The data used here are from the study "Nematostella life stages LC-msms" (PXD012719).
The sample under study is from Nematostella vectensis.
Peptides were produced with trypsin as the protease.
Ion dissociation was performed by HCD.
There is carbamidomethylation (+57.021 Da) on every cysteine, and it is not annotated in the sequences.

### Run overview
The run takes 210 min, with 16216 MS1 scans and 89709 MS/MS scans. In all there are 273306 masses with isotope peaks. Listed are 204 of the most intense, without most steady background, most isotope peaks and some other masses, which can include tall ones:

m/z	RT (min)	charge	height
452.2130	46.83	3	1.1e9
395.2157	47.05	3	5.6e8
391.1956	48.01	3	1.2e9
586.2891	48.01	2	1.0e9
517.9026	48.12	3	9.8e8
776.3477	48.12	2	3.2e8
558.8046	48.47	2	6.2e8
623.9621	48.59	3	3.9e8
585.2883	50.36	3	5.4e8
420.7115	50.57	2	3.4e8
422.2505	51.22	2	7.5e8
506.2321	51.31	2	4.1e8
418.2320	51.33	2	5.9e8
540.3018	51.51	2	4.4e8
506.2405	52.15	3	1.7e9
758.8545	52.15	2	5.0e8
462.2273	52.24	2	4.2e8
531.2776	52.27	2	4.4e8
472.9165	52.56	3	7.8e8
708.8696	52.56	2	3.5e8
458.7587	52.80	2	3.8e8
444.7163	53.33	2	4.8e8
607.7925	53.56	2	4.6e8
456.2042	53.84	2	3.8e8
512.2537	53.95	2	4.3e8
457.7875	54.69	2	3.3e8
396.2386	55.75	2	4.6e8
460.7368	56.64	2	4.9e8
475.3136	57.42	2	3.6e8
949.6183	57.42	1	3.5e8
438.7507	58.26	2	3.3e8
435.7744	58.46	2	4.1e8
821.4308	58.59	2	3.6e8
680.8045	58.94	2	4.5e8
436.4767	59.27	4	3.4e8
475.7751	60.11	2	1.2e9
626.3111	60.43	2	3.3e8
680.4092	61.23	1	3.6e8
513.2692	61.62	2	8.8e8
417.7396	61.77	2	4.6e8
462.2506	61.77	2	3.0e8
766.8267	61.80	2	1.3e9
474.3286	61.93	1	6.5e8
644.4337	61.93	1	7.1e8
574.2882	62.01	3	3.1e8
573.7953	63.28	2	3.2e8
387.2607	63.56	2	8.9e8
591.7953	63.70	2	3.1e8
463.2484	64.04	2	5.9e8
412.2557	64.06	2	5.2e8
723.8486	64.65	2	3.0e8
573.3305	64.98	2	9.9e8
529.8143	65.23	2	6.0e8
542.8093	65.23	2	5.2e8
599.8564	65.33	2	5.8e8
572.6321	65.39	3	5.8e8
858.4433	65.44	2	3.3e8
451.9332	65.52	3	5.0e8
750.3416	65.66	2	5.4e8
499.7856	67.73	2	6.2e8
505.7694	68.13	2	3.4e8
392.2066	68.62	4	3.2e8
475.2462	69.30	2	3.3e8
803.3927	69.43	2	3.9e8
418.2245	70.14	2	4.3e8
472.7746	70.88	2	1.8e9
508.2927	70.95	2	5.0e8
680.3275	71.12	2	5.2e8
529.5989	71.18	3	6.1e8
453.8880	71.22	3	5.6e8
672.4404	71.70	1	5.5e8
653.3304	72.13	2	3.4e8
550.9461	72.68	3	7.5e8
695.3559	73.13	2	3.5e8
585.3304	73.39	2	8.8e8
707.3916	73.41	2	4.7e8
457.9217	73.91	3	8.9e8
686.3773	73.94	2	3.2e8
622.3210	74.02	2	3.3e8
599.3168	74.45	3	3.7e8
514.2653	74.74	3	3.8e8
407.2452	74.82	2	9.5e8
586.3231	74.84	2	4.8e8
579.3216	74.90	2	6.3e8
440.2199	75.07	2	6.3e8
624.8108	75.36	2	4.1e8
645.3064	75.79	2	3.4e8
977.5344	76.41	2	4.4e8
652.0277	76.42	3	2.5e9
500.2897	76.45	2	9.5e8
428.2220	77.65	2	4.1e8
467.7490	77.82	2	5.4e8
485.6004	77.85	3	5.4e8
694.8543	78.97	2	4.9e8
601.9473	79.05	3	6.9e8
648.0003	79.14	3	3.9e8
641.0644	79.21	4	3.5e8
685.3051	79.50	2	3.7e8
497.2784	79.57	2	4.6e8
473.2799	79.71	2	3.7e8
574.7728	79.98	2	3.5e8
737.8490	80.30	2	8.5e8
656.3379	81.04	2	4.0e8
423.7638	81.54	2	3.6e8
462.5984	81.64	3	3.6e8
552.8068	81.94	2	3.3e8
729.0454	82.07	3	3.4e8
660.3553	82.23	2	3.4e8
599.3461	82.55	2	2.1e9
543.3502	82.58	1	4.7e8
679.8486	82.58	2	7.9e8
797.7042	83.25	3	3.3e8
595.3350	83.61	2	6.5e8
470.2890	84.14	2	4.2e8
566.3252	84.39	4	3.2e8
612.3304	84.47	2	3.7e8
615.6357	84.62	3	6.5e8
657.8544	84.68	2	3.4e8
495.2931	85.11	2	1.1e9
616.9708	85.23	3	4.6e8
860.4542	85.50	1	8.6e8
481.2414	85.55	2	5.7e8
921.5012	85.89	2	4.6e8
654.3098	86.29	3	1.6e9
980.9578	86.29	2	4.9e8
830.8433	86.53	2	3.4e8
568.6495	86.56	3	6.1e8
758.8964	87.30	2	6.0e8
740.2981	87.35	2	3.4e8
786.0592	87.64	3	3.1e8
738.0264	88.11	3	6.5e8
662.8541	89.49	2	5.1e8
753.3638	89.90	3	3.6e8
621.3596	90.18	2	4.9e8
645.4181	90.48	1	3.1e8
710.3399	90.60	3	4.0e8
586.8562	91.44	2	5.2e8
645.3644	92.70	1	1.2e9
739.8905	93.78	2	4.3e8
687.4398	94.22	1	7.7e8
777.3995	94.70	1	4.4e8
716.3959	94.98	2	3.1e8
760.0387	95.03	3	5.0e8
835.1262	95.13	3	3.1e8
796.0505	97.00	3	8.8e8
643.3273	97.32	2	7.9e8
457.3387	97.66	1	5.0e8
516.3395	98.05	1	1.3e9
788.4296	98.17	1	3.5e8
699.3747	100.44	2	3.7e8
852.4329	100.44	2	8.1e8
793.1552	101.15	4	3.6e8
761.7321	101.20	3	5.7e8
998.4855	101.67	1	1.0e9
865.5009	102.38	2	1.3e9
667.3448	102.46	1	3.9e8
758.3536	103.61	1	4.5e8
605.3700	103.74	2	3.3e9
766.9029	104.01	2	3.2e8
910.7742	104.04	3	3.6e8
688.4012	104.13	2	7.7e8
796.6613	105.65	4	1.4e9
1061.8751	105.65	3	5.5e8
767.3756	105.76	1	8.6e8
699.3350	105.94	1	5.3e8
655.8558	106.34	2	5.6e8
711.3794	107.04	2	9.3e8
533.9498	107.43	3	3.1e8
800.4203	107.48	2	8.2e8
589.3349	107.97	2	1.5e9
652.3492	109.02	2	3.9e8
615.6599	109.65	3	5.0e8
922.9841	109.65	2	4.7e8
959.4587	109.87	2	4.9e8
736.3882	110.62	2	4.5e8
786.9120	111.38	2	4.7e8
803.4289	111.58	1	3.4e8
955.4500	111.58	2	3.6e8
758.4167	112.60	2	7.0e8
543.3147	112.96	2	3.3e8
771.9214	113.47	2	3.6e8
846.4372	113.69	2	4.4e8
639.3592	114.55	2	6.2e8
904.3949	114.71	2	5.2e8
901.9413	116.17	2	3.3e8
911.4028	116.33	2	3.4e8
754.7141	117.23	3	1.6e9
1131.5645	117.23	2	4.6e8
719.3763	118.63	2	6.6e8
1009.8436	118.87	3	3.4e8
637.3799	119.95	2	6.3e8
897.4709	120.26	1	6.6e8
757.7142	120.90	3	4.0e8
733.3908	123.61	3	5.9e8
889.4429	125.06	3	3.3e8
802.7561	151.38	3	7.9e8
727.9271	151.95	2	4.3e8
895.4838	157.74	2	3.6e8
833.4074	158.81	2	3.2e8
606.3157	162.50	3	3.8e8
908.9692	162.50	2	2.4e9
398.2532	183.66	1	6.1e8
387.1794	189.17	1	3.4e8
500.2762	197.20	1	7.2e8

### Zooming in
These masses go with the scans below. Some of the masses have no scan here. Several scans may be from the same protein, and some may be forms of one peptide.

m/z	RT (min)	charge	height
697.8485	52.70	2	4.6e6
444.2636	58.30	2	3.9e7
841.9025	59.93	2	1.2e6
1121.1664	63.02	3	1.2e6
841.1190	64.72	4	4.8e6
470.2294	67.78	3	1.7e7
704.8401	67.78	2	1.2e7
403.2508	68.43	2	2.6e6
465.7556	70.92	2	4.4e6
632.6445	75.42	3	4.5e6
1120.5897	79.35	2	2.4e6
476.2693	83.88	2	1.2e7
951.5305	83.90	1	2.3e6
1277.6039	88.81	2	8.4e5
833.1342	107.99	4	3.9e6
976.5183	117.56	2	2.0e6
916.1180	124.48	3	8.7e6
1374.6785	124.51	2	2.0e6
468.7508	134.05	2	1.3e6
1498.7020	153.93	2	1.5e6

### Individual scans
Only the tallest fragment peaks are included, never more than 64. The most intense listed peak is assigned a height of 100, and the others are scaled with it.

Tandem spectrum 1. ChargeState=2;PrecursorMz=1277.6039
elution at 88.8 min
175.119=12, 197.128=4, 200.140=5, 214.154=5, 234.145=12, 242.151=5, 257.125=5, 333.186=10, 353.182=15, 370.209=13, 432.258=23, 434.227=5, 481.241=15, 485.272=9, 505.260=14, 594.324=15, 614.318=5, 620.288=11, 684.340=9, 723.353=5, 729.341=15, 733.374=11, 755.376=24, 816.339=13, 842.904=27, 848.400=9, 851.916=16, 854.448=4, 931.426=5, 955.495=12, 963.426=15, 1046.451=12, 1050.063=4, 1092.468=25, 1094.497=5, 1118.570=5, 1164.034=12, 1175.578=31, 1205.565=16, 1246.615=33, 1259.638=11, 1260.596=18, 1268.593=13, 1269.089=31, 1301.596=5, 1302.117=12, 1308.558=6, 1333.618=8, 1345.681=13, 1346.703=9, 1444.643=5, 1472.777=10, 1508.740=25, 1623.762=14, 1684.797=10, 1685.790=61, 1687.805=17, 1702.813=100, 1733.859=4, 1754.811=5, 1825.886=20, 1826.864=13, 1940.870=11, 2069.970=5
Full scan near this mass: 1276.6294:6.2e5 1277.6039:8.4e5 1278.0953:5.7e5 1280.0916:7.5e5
Fragment ions:
y1: 175.119
y3: 333.186
y4: 432.258
y6: 684.340
y7: 755.376
y8: 854.448
y9: 955.495
y10: 1118.570
y11: 1175.578
y12: 1246.615
y13: 1345.681
y14: 1508.740
y15: 1623.762
y16: 1754.811
y17: 1825.886
y18: 1940.870
y21 2+: 1164.034
b4: 485.272
b5: 614.318
b6: 729.341
b8: 931.426
b9: 1046.451
b11: 1308.558
a2: 200.140
p-H2O 2+: 1268.593
p-NH3 2+: 1269.089
Suggested sequence: NIKEEDAMDYVAGYTVAHDVSAR
Confidence: 0.99
Protein: Fumarylacetoacetase-like C-terminal domain-containing protein (NEMVEDRAFT_v1g245160, A7SGM7)

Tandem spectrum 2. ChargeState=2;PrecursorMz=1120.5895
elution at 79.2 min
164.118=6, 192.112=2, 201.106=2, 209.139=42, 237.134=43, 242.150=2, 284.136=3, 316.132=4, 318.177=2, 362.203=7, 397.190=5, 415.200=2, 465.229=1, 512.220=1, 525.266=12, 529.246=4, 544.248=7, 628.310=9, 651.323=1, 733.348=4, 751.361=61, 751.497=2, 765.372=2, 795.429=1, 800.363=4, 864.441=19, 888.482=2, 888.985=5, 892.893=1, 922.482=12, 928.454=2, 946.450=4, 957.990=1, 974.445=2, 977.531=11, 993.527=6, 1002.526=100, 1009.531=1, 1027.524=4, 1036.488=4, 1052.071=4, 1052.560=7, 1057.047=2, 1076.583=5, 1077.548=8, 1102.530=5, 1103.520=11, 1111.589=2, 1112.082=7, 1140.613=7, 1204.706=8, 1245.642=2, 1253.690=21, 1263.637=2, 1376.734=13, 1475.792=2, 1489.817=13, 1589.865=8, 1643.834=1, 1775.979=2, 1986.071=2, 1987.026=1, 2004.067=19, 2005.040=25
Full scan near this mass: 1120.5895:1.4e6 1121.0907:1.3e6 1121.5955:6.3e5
Fragment ions:
y4: 362.203
y5: 525.266
y7: 751.361
y9: 977.531
y10: 1076.583
y11: 1204.706
y14: 1475.792
y15: 1589.865
y15 2+: 795.429
y17: 1775.979
y17 2+: 888.482
y19: 2004.067
y19 2+: 1002.526
y20 2+: 1052.071
b2: 237.134
b4: 465.229
b6: 651.323
b7: 765.372
b8: 864.441
b10: 1036.488
b12: 1263.637
b13: 1376.734
b14: 1489.817
y7-H2O: 733.348
y19-NH3: 1987.026
y19-H2O 2+: 993.527
b12-H2O: 1245.642
a2: 209.139
p-H2O 2+: 1111.589
p-NH3 2+: 1112.082
int(PMS): 316.132
int(VPMS): 415.200
int(PMSVN): 529.246
int(PMSVNV): 628.310
Suggested sequence: HVPMSVNVGDKVLLPEYGGTK
Confidence: 0.99
Protein: 10 kDa heat shock protein, mitochondrial (NEMVEDRAFT_v1g178050, A7RHS8)

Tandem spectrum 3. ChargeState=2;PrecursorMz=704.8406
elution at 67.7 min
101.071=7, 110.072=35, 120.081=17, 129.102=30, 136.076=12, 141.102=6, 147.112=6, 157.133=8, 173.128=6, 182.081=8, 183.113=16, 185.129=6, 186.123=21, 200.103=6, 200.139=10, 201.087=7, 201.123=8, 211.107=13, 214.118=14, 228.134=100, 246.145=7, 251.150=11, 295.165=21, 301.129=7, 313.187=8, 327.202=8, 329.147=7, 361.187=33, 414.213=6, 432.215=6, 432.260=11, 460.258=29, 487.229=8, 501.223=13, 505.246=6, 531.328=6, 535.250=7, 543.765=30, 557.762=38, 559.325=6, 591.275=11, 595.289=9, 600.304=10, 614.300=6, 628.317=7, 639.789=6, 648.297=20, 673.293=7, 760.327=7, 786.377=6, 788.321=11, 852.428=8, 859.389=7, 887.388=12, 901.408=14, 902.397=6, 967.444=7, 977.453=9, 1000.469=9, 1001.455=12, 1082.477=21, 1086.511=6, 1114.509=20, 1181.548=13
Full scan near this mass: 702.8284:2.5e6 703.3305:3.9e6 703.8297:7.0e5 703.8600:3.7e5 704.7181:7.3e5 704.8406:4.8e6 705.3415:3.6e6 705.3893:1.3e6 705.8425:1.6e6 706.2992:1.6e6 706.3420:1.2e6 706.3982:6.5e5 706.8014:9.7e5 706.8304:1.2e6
Fragment ions:
y1: 182.081
y2: 295.165
y4: 595.289
y6: 852.428
y7: 967.444
y8: 1082.477
y9: 1181.548
y9 2+: 591.275
y10 2+: 648.297
b2: 228.134
b3: 327.202
b8: 977.453
b9: 1114.509
b9 2+: 557.762
b10 2+: 614.300
y3-H2O: 414.213
y10-NH3 2+: 639.789
b2-NH3: 211.107
a2: 200.139
int(NV-CO): 186.123
int(NV): 214.118
int(HI): 251.150
int(YH): 301.129
int(NVD): 329.147
immonium H: 110.072
immonium Y: 136.076
Suggested sequence: INVDDKEYHIY
Confidence: 0.99
Protein: 10 kDa heat shock protein, mitochondrial (NEMVEDRAFT_v1g178050, A7RHS8)

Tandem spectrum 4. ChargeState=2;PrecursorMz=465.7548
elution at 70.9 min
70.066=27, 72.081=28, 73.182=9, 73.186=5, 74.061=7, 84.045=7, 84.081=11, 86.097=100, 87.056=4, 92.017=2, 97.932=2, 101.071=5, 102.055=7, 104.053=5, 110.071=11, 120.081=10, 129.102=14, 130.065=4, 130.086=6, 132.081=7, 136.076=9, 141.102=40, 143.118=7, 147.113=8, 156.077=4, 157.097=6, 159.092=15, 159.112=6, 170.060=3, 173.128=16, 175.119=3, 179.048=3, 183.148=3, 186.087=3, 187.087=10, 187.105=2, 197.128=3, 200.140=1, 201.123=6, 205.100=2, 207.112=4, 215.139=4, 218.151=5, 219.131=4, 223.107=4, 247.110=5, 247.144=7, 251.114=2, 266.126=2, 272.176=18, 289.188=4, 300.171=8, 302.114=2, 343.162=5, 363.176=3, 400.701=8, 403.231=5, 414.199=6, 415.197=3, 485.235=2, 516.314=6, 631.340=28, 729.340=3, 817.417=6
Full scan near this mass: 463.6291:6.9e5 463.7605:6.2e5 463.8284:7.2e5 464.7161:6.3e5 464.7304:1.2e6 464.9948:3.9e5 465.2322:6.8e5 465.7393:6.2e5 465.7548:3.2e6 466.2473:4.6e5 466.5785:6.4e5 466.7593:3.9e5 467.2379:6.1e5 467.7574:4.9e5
Fragment ions:
y1: 147.113
y2: 218.151
y3: 289.188
y4: 403.231
y5: 516.314
y6: 631.340
y7: 817.417
b2: 300.171
b3: 415.197
y1-H2O: 129.102
y1-NH3: 130.086
y2-H2O: 200.140
y2-NH3: 201.123
y7-NH3 2+: 400.701
a2: 272.176
int(DIN): 343.162
int(DINA): 414.199
immonium K-NH3: 84.081
immonium L/I: 86.097
immonium N: 87.056
immonium W: 159.092
Suggested sequence: LWDINAAK
Confidence: 0.99
Protein: Coronin (NEMVEDRAFT_v1g157985, A7RFP3)

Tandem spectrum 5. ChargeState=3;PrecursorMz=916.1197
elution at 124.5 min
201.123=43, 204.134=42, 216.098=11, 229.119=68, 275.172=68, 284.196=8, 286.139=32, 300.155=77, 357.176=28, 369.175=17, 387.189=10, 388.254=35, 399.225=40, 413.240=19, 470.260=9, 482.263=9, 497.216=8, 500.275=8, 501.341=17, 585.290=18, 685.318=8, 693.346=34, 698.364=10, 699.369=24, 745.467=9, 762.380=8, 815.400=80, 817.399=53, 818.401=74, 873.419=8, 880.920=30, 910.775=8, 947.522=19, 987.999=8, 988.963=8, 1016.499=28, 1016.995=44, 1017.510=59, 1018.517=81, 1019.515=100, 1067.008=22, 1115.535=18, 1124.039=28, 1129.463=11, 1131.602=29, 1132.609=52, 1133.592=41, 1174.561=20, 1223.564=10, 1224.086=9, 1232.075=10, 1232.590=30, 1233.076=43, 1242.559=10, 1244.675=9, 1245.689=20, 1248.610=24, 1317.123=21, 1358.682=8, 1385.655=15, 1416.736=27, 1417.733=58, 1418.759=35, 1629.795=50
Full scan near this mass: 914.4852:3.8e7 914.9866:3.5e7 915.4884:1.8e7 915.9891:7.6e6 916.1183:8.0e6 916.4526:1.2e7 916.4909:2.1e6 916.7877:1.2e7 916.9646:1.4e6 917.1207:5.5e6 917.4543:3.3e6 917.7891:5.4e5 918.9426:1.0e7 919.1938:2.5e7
Fragment ions:
y2: 204.134
y3: 275.172
y4: 388.254
y5: 501.341
y7: 745.467
y9: 947.522
y11: 1133.592
y12: 1248.610
y13: 1385.655
y13 2+: 693.346
y15: 1629.795
y15 2+: 815.400
y16 2+: 880.920
y18 2+: 987.999
y19 2+: 1016.499
y20 2+: 1067.008
y21 2+: 1124.039
y22 2+: 1174.561
y23 2+: 1232.075
y25 2+: 1317.123
b3: 284.196
b4: 399.225
b5: 500.275
b9: 873.419
y21-NH3 2+: 1115.535
y23-NH3 2+: 1223.564
b5-H2O: 482.263
int(GLD): 286.139
int(GLDT): 387.189
int(PFHD): 497.216
y19 2+ isotope: 1016.995
Suggested sequence: IGLDTNTGTLMPFHDADSDMLLIAGK
Confidence: 0.99
Protein: Coronin (NEMVEDRAFT_v1g157985, A7RFP3)

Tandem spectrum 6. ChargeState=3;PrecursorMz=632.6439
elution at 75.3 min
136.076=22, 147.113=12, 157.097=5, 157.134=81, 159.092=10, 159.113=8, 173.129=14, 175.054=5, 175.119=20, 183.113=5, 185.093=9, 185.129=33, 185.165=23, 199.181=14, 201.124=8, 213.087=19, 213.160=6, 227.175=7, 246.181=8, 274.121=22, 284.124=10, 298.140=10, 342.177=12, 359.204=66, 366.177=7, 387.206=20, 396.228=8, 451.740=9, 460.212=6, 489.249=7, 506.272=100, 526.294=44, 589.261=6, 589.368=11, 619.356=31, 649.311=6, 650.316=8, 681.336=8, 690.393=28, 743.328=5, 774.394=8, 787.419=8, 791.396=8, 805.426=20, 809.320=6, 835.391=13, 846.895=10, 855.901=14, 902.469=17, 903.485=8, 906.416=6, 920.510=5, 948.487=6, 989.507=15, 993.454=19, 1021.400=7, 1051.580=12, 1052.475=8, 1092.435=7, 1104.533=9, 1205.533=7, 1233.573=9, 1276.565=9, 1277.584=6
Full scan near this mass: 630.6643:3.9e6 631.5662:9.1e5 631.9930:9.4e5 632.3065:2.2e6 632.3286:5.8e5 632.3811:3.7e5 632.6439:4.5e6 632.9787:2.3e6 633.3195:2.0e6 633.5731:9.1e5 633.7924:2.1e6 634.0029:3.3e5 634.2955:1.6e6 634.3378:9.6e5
Fragment ions: no ion series assigned
Suggested sequence: not identified

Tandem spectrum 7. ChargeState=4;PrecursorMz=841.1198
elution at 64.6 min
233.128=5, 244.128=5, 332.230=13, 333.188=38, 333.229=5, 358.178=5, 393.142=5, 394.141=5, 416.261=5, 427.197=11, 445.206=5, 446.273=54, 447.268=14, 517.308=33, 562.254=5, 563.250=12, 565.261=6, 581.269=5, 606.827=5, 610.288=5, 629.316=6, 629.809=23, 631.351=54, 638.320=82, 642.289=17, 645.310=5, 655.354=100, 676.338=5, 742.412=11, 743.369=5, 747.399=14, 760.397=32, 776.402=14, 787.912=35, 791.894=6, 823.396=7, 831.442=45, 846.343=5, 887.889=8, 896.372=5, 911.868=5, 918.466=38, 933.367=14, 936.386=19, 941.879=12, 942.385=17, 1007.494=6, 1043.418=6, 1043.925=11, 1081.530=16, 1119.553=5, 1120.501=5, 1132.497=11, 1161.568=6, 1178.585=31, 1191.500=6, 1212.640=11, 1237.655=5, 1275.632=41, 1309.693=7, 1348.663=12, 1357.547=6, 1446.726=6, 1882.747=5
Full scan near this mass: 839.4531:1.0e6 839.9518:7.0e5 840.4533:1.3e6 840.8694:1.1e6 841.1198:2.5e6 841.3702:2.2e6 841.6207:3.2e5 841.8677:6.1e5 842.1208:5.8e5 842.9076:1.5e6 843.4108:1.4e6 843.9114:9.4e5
Fragment ions:
y2: 333.188
y6: 776.402
y10: 1178.585
y11: 1275.632
y11 2+: 638.320
b20 2+: 1043.925
y10-NH3: 1161.568
y10-NH3 2+: 581.269
y11-H2O 2+: 629.316
y11-NH3 2+: 629.809
Suggested sequence: DATTNSTN(+0.98)QHPASSQSSNQEPVSDTNVETWK
Confidence: 0.15
Also possible: DATTNSTNQHPASSQSSN(+0.98)QEPVSDTNVETWK 0.15; DATTN(+0.98)STNQHPASSQSSNQEPVSDTNVETWK 0.15
Protein: Coronin (NEMVEDRAFT_v1g157985, A7RFP3), if the peptide is right

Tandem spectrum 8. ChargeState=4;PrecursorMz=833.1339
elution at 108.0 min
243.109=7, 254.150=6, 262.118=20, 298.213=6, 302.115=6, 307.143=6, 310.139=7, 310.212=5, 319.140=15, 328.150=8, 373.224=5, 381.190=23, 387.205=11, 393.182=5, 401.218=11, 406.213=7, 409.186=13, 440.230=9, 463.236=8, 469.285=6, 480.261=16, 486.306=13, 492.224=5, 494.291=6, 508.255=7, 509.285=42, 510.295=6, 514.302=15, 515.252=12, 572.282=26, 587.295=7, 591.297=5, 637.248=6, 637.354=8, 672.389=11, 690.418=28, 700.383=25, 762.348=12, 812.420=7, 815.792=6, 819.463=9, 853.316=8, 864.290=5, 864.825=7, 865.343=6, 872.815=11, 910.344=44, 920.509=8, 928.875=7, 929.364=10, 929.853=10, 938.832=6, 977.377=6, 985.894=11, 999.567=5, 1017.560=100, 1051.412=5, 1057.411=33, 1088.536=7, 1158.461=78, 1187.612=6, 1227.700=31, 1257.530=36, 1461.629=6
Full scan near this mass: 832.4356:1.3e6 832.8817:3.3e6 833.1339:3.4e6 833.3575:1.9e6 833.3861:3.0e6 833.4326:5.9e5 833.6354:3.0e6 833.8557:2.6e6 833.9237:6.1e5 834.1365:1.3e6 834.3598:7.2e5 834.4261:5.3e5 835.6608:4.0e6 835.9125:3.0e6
Fragment ions:
y6: 690.418
y7: 819.463
y8: 920.509
y9: 1017.560
y9 2+: 509.285
y11: 1227.700
b3: 387.205
b15 2+: 928.875
b16 2+: 985.894
b17 2+: 1051.412
b16-NH3 2+: 977.377
int(PTE-H2O): 310.139
int(PVI): 310.212
int(PTE): 328.150
int(PTEPVI): 637.354
Suggested sequence: IICTGMNYADHCYEQNMPIPTEPVIFSK as its M+1 isotope
Confidence: 0.90
Protein: Fumarylacetoacetase-like C-terminal domain-containing protein (NEMVEDRAFT_v1g245160, A7SGM7)

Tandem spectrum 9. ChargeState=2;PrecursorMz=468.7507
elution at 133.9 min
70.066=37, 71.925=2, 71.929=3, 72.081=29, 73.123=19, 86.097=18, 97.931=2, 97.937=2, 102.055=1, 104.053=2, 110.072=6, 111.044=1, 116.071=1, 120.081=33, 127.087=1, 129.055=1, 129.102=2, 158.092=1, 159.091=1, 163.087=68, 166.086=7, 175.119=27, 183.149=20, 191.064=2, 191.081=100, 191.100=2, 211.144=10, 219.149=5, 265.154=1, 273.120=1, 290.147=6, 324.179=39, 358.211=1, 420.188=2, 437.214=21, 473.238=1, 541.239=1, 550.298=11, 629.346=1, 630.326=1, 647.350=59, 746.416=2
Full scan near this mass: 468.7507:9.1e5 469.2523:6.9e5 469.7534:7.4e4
Fragment ions:
y1: 175.119
y3: 437.214
y4: 550.298
y5 2+: 324.179
y6: 746.416
b1: 191.081
b2: 290.147
b5: 647.350
y1-NH3: 158.092
y2-NH3: 273.120
y3-NH3: 420.188
y5-NH3: 630.326
b5-H2O: 629.346
a1: 163.087
int(PL-CO): 183.149
int(PL): 211.144
int(PLF): 358.211
int(PLFD): 473.238
immonium P: 70.066
immonium V: 72.081
immonium L/I: 86.097
immonium F: 120.081
Suggested sequence: (+43.01)-FVPLFDR
Confidence: 0.90
Protein: 10 kDa heat shock protein, mitochondrial (NEMVEDRAFT_v1g178050, A7RHS8)

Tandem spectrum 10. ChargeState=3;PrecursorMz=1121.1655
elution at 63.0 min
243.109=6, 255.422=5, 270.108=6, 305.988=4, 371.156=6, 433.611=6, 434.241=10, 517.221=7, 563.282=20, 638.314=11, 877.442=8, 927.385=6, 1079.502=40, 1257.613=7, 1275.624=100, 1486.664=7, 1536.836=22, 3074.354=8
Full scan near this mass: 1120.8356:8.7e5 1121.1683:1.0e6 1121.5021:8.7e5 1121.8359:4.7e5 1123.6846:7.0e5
Fragment ions:
y3: 434.241
y4: 563.282
y7: 877.442
y9: 1079.502
y11: 1275.624
y11 2+: 638.314
y27 2+: 1486.664
y11-H2O: 1257.613
b3-H2O: 270.108
b4-H2O: 371.156
int(NQ): 243.109
Suggested sequence: DATTNSTNQHPASSQSSNQEPVSDTNVETWK as its M+1 isotope
Confidence: 0.50
Protein: Coronin (NEMVEDRAFT_v1g157985, A7RFP3), if the peptide is right

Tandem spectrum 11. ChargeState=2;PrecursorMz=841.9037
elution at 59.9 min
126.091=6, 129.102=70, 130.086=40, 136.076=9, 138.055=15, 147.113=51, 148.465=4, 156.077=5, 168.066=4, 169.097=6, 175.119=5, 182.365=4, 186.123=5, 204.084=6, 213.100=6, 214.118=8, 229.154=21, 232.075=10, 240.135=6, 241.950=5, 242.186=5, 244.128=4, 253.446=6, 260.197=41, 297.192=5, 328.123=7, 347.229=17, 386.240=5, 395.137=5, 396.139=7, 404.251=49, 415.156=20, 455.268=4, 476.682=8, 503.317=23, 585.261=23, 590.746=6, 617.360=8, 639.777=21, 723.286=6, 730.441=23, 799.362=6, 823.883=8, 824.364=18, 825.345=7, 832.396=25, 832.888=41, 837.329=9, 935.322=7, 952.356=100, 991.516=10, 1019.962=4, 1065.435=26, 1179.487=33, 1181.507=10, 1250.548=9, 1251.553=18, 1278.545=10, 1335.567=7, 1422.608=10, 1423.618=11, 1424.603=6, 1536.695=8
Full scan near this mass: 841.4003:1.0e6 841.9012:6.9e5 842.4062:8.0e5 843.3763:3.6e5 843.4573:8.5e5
Fragment ions:
y1: 147.113
y2: 260.197
y3: 347.229
y4: 404.251
y5: 503.317
y6: 617.360
y7: 730.441
b5: 723.286
b6: 837.329
b7: 952.356
b7 2+: 476.682
b8: 1065.435
b9: 1179.487
b10: 1278.545
b10 2+: 639.777
b11: 1335.567
b12: 1422.608
y1-H2O: 129.102
y1-NH3: 130.086
y2-H2O: 242.186
y4-H2O: 386.240
b7-NH3: 935.322
a10: 1250.548
p-H2O 2+: 832.396
p-NH3 2+: 832.888
int(NV-CO): 186.123
int(NV): 214.118
int(VGS): 244.128
immonium Y: 136.076
a10 isotope: 1251.553
b12 isotope: 1423.618
Suggested sequence: RENCYNDINVGSLK as its M+1 isotope
Confidence: 0.99
Protein: Coronin (NEMVEDRAFT_v1g157985, A7RFP3)

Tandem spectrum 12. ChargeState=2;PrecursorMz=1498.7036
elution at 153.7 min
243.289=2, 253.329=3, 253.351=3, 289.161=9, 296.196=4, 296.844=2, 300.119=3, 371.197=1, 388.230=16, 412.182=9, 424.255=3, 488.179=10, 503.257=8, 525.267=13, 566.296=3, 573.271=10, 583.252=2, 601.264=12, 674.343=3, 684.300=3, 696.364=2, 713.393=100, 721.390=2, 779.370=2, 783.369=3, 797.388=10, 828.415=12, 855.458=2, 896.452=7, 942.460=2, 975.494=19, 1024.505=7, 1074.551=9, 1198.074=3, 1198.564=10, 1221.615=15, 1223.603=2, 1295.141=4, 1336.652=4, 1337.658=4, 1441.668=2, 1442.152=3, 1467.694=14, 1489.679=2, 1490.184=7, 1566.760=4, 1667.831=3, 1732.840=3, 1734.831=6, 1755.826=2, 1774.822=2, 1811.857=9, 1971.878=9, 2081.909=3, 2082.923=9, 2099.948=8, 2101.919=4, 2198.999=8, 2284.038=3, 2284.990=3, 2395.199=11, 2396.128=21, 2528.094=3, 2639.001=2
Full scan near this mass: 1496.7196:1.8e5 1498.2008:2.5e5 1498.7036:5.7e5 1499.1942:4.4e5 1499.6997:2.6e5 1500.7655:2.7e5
Fragment ions:
y2: 289.161
y3: 388.230
y4: 503.257
y6: 713.393
y7: 828.415
y8: 975.494
y9: 1074.551
y10: 1221.615
y11: 1336.652
y12: 1467.694
y13: 1566.760
y16: 1811.857
y17: 1971.878
y18: 2099.948
y19: 2198.999
y21 2+: 1198.074
y26 2+: 1441.668
b6: 601.264
b8: 797.388
b9: 896.452
b10: 1024.505
y3-NH3: 371.197
y6-NH3: 696.364
y18-NH3: 2082.923
b6-H2O: 583.252
b8-H2O: 779.370
a6: 573.271
p-NH3 2+: 1489.679
int(PVV): 296.196
int(PDS): 300.119
int(PVVQ): 424.255
int(PDSGM): 488.179
y11 isotope: 1337.658
p-NH3 2+ isotope: 1490.184
Suggested sequence: LPDSGMPVVQCGSTVMDFVFDPLDVNR as its M+1 isotope
Confidence: 0.99
Protein: Coronin (NEMVEDRAFT_v1g157985, A7RFP3)

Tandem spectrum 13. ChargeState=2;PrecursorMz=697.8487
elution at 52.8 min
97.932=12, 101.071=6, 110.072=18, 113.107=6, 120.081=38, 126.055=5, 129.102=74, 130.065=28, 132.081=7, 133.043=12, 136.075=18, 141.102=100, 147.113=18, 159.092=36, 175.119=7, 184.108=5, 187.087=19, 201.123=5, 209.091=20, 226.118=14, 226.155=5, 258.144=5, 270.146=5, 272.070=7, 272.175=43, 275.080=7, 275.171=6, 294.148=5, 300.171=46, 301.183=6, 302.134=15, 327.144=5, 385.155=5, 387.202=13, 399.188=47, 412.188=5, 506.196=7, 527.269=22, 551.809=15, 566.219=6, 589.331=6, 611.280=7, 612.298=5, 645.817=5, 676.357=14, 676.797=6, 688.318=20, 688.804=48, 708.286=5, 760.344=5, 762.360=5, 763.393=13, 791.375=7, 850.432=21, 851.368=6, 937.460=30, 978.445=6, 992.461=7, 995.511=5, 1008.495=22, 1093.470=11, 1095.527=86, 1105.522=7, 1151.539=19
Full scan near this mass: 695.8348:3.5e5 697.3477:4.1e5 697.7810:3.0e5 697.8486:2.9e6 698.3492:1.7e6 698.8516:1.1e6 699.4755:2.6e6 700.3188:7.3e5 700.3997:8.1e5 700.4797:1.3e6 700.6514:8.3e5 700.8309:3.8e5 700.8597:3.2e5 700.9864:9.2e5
Fragment ions:
y1: 147.113
y2: 275.171
y5: 589.331
y6: 676.357
y7: 763.393
y8: 850.432
y9: 937.460
y10: 1008.495
y11: 1095.527
b2: 300.171
b3: 387.202
y1-H2O: 129.102
y2-NH3: 258.144
a2: 272.175
immonium Q: 101.071
immonium W: 159.092
Suggested sequence: IWSASSSSSNIQK
Confidence: 0.99
Protein: Coronin (NEMVEDRAFT_v1g157985, A7RFP3)

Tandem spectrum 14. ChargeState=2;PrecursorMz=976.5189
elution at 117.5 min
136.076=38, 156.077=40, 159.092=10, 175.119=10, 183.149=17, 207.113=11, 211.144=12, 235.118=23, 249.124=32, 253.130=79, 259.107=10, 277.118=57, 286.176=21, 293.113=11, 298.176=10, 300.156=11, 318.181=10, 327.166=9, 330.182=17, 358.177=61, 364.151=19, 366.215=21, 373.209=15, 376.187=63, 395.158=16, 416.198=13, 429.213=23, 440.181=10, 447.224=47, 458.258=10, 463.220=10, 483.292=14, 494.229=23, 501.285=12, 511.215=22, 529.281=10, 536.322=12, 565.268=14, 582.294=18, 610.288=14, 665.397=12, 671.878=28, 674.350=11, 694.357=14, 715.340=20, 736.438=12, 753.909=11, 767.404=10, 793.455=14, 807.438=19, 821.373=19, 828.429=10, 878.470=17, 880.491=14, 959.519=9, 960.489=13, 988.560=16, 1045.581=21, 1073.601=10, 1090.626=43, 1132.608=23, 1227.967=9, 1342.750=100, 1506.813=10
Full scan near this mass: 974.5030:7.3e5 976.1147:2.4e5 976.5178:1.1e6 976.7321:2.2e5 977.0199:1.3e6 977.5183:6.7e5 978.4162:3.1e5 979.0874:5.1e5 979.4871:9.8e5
Fragment ions:
y1: 156.077
y2: 253.130
y3: 366.215
y5: 536.322
y10: 988.560
y11: 1045.581
y12: 1132.608
y14: 1342.750
y14 2+: 671.878
b2: 277.118
b3: 376.187
b4: 447.224
b5: 610.288
y2-H2O: 235.118
b2-H2O: 259.107
b3-H2O: 358.177
b4-H2O: 429.213
a2: 249.124
a5: 582.294
int(PL-CO): 183.149
int(PL): 211.144
int(PLS): 298.176
int(FVA): 318.181
immonium Y: 136.076
Suggested sequence: EFVAYPLSGPGGQIAVLPH
Confidence: 0.99
Protein: Coronin (NEMVEDRAFT_v1g157985, A7RFP3)

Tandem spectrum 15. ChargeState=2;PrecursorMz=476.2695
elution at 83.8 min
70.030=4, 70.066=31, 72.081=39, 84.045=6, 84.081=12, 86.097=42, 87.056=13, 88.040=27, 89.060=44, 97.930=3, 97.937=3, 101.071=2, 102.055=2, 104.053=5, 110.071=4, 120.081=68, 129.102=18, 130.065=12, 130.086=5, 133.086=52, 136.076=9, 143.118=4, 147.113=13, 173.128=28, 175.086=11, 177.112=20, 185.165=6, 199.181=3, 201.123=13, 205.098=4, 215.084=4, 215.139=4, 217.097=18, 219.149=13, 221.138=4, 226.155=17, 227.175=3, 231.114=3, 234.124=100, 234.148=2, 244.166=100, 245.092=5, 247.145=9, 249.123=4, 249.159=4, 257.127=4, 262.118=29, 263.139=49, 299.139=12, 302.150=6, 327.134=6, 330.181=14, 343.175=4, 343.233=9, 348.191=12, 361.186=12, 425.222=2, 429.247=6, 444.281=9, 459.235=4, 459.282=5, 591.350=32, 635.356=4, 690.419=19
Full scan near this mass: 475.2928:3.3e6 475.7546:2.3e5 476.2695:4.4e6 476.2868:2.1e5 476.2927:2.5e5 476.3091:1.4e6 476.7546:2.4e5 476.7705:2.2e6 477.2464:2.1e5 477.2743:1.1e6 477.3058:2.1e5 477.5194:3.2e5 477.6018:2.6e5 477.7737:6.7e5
Fragment ions:
y1: 147.113
y2: 244.166
y3: 343.233
y4: 444.281
y5: 591.350
y6: 690.419
b2: 262.118
b3: 361.186
y1-H2O: 129.102
y1-NH3: 130.086
y2-H2O: 226.155
b2-NH3: 245.092
b3-H2O: 343.175
a1: 87.056
a2: 234.124
int(TV-CO): 173.128
int(TV): 201.123
int(FV-CO): 219.149
int(FT-H2O): 231.114
int(FV): 247.145
int(FT): 249.123
int(VFT-H2O): 330.181
int(VFT): 348.191
immonium P: 70.066
immonium V: 72.081
immonium K-NH3: 84.081
immonium F: 120.081
Suggested sequence: NFVFTVPK
Confidence: 0.99
Protein: Fumarylacetoacetase-like C-terminal domain-containing protein (NEMVEDRAFT_v1g245160, A7SGM7)

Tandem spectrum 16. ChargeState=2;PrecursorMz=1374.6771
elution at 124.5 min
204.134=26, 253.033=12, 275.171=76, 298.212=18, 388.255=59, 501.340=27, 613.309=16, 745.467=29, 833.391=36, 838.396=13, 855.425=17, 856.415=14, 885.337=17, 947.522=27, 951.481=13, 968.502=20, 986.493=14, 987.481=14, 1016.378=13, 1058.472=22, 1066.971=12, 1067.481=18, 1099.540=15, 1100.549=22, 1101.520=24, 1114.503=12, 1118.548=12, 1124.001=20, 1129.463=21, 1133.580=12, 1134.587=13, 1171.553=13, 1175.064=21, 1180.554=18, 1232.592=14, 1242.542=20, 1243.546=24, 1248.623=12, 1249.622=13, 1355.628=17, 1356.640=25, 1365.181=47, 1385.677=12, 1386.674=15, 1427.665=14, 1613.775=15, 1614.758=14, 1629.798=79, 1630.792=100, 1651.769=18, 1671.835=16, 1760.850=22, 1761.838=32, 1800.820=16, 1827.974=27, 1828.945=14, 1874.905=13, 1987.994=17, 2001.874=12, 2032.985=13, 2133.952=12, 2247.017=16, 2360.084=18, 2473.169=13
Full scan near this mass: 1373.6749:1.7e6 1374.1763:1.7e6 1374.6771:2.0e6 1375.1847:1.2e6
Fragment ions:
y2: 204.134
y3: 275.171
y4: 388.255
y5: 501.340
y7: 745.467
y9: 947.522
y11: 1133.580
y12: 1248.623
y13: 1385.677
y15: 1629.798
y16: 1760.850
y22 2+: 1175.064
y23 2+: 1232.592
b10: 987.481
b11: 1118.548
b15: 1614.758
b17: 1800.820
b20: 2133.952
b21: 2247.017
b21 2+: 1124.001
b22: 2360.084
b22 2+: 1180.554
b23: 2473.169
b9-H2O: 856.415
b11-H2O: 1100.549
b11-NH3: 1101.520
b20-H2O 2+: 1058.472
b22-H2O 2+: 1171.553
p-H2O 2+: 1365.181
int(LIA): 298.212
y11 isotope: 1134.587
y12 isotope: 1249.622
y13 isotope: 1386.674
y15 isotope: 1630.792
y16 isotope: 1761.838
Suggested sequence: IGLDTN(+0.98)TGTLMPFHDADSDMLLIAGK as its M+1 isotope
Confidence: 0.85
Also possible: IGLDTNTGTLMPFHDADSDMLLIAGK as its M+2 isotope 0.05
Protein: Coronin (NEMVEDRAFT_v1g157985, A7RFP3)

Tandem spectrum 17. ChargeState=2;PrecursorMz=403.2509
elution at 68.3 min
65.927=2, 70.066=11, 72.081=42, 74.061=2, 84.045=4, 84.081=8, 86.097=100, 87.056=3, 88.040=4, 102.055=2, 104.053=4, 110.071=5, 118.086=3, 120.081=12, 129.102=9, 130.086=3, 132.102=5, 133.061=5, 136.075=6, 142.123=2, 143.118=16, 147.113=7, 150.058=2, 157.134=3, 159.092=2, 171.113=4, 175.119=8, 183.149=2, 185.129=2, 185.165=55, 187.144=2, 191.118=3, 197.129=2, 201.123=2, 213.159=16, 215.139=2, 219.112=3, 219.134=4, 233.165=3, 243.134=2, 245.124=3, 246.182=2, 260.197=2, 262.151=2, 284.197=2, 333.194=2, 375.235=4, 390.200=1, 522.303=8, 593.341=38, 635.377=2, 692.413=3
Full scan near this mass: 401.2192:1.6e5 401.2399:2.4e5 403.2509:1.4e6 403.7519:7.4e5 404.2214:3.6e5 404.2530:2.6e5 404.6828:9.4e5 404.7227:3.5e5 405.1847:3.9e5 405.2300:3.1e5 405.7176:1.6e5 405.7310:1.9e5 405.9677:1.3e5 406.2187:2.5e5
Fragment ions:
y1: 175.119
y2: 262.151
y3: 375.235
y4: 522.303
y5: 593.341
y6: 692.413
b2: 213.159
b3: 284.197
y2-NH3: 245.124
a2: 185.165
int(VA-CO): 143.118
int(VA): 171.113
int(AF-CO): 191.118
int(IS): 201.123
int(AF): 219.112
immonium V: 72.081
immonium L/I: 86.097
immonium F: 120.081
Suggested sequence: LVAFISR
Confidence: 0.99
Protein: Fumarylacetoacetase-like C-terminal domain-containing protein (NEMVEDRAFT_v1g245160, A7SGM7)

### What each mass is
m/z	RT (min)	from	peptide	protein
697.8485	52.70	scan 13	IWSASSSSSNIQK	Coronin (A7RFP3)
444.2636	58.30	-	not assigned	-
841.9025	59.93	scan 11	RENCYNDINVGSLK as its M+1 isotope	Coronin (A7RFP3)
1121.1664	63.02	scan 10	DATTNSTNQHPASSQSSNQEPVSDTNVETWK as its M+1 isotope (uncertain)	Coronin (A7RFP3), if the peptide is right
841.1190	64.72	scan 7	DATTNSTN(+0.98)QHPASSQSSNQEPVSDTNVETWK (only a guess)	Coronin (A7RFP3), if the peptide is right
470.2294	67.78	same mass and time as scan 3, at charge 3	INVDDKEYHIY	10 kDa heat shock protein, mitochondrial (A7RHS8)
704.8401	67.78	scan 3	INVDDKEYHIY	10 kDa heat shock protein, mitochondrial (A7RHS8)
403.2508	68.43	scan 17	LVAFISR	Fumarylacetoacetase-like C-terminal domain-containing protein (A7SGM7)
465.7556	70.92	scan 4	LWDINAAK	Coronin (A7RFP3)
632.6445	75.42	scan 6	not assigned	-
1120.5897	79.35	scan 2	HVPMSVNVGDKVLLPEYGGTK	10 kDa heat shock protein, mitochondrial (A7RHS8)
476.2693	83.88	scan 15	NFVFTVPK	Fumarylacetoacetase-like C-terminal domain-containing protein (A7SGM7)
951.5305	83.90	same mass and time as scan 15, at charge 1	NFVFTVPK	Fumarylacetoacetase-like C-terminal domain-containing protein (A7SGM7)
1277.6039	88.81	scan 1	NIKEEDAMDYVAGYTVAHDVSAR	Fumarylacetoacetase-like C-terminal domain-containing protein (A7SGM7)
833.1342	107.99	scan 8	IICTGMNYADHCYEQNMPIPTEPVIFSK as its M+1 isotope	Fumarylacetoacetase-like C-terminal domain-containing protein (A7SGM7)
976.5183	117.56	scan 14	EFVAYPLSGPGGQIAVLPH	Coronin (A7RFP3)
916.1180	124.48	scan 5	IGLDTNTGTLMPFHDADSDMLLIAGK	Coronin (A7RFP3)
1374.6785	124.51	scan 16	IGLDTN(+0.98)TGTLMPFHDADSDMLLIAGK as its M+1 isotope	Coronin (A7RFP3)
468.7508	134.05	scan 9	(+43.01)-FVPLFDR	10 kDa heat shock protein, mitochondrial (A7RHS8)
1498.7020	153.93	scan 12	LPDSGMPVVQCGSTVMDFVFDPLDVNR as its M+1 isotope	Coronin (A7RFP3)

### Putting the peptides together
- Scans 1, 8, 15 and 17: 4 peptides of Fumarylacetoacetase-like C-terminal domain-containing protein (NEMVEDRAFT_v1g245160, A7SGM7). These scans cover residues 80-107, 144-166 and 223-237 of its 299 residues.
- Scans 2, 3 and 9: 3 peptides of 10 kDa heat shock protein, mitochondrial (NEMVEDRAFT_v1g178050, A7RHS8). These scans cover residues 8-14 and 59-90 of its 102 residues.
- Scans 4, 5, 11, 12, 13, 14 and 16: 6 peptides of Coronin (NEMVEDRAFT_v1g157985, A7RFP3). These scans cover residues 19-32, 256-281, 424-436, 513-531, 537-563 and 625-632 of its 932 residues. Scans 7 and 10 may belong here too.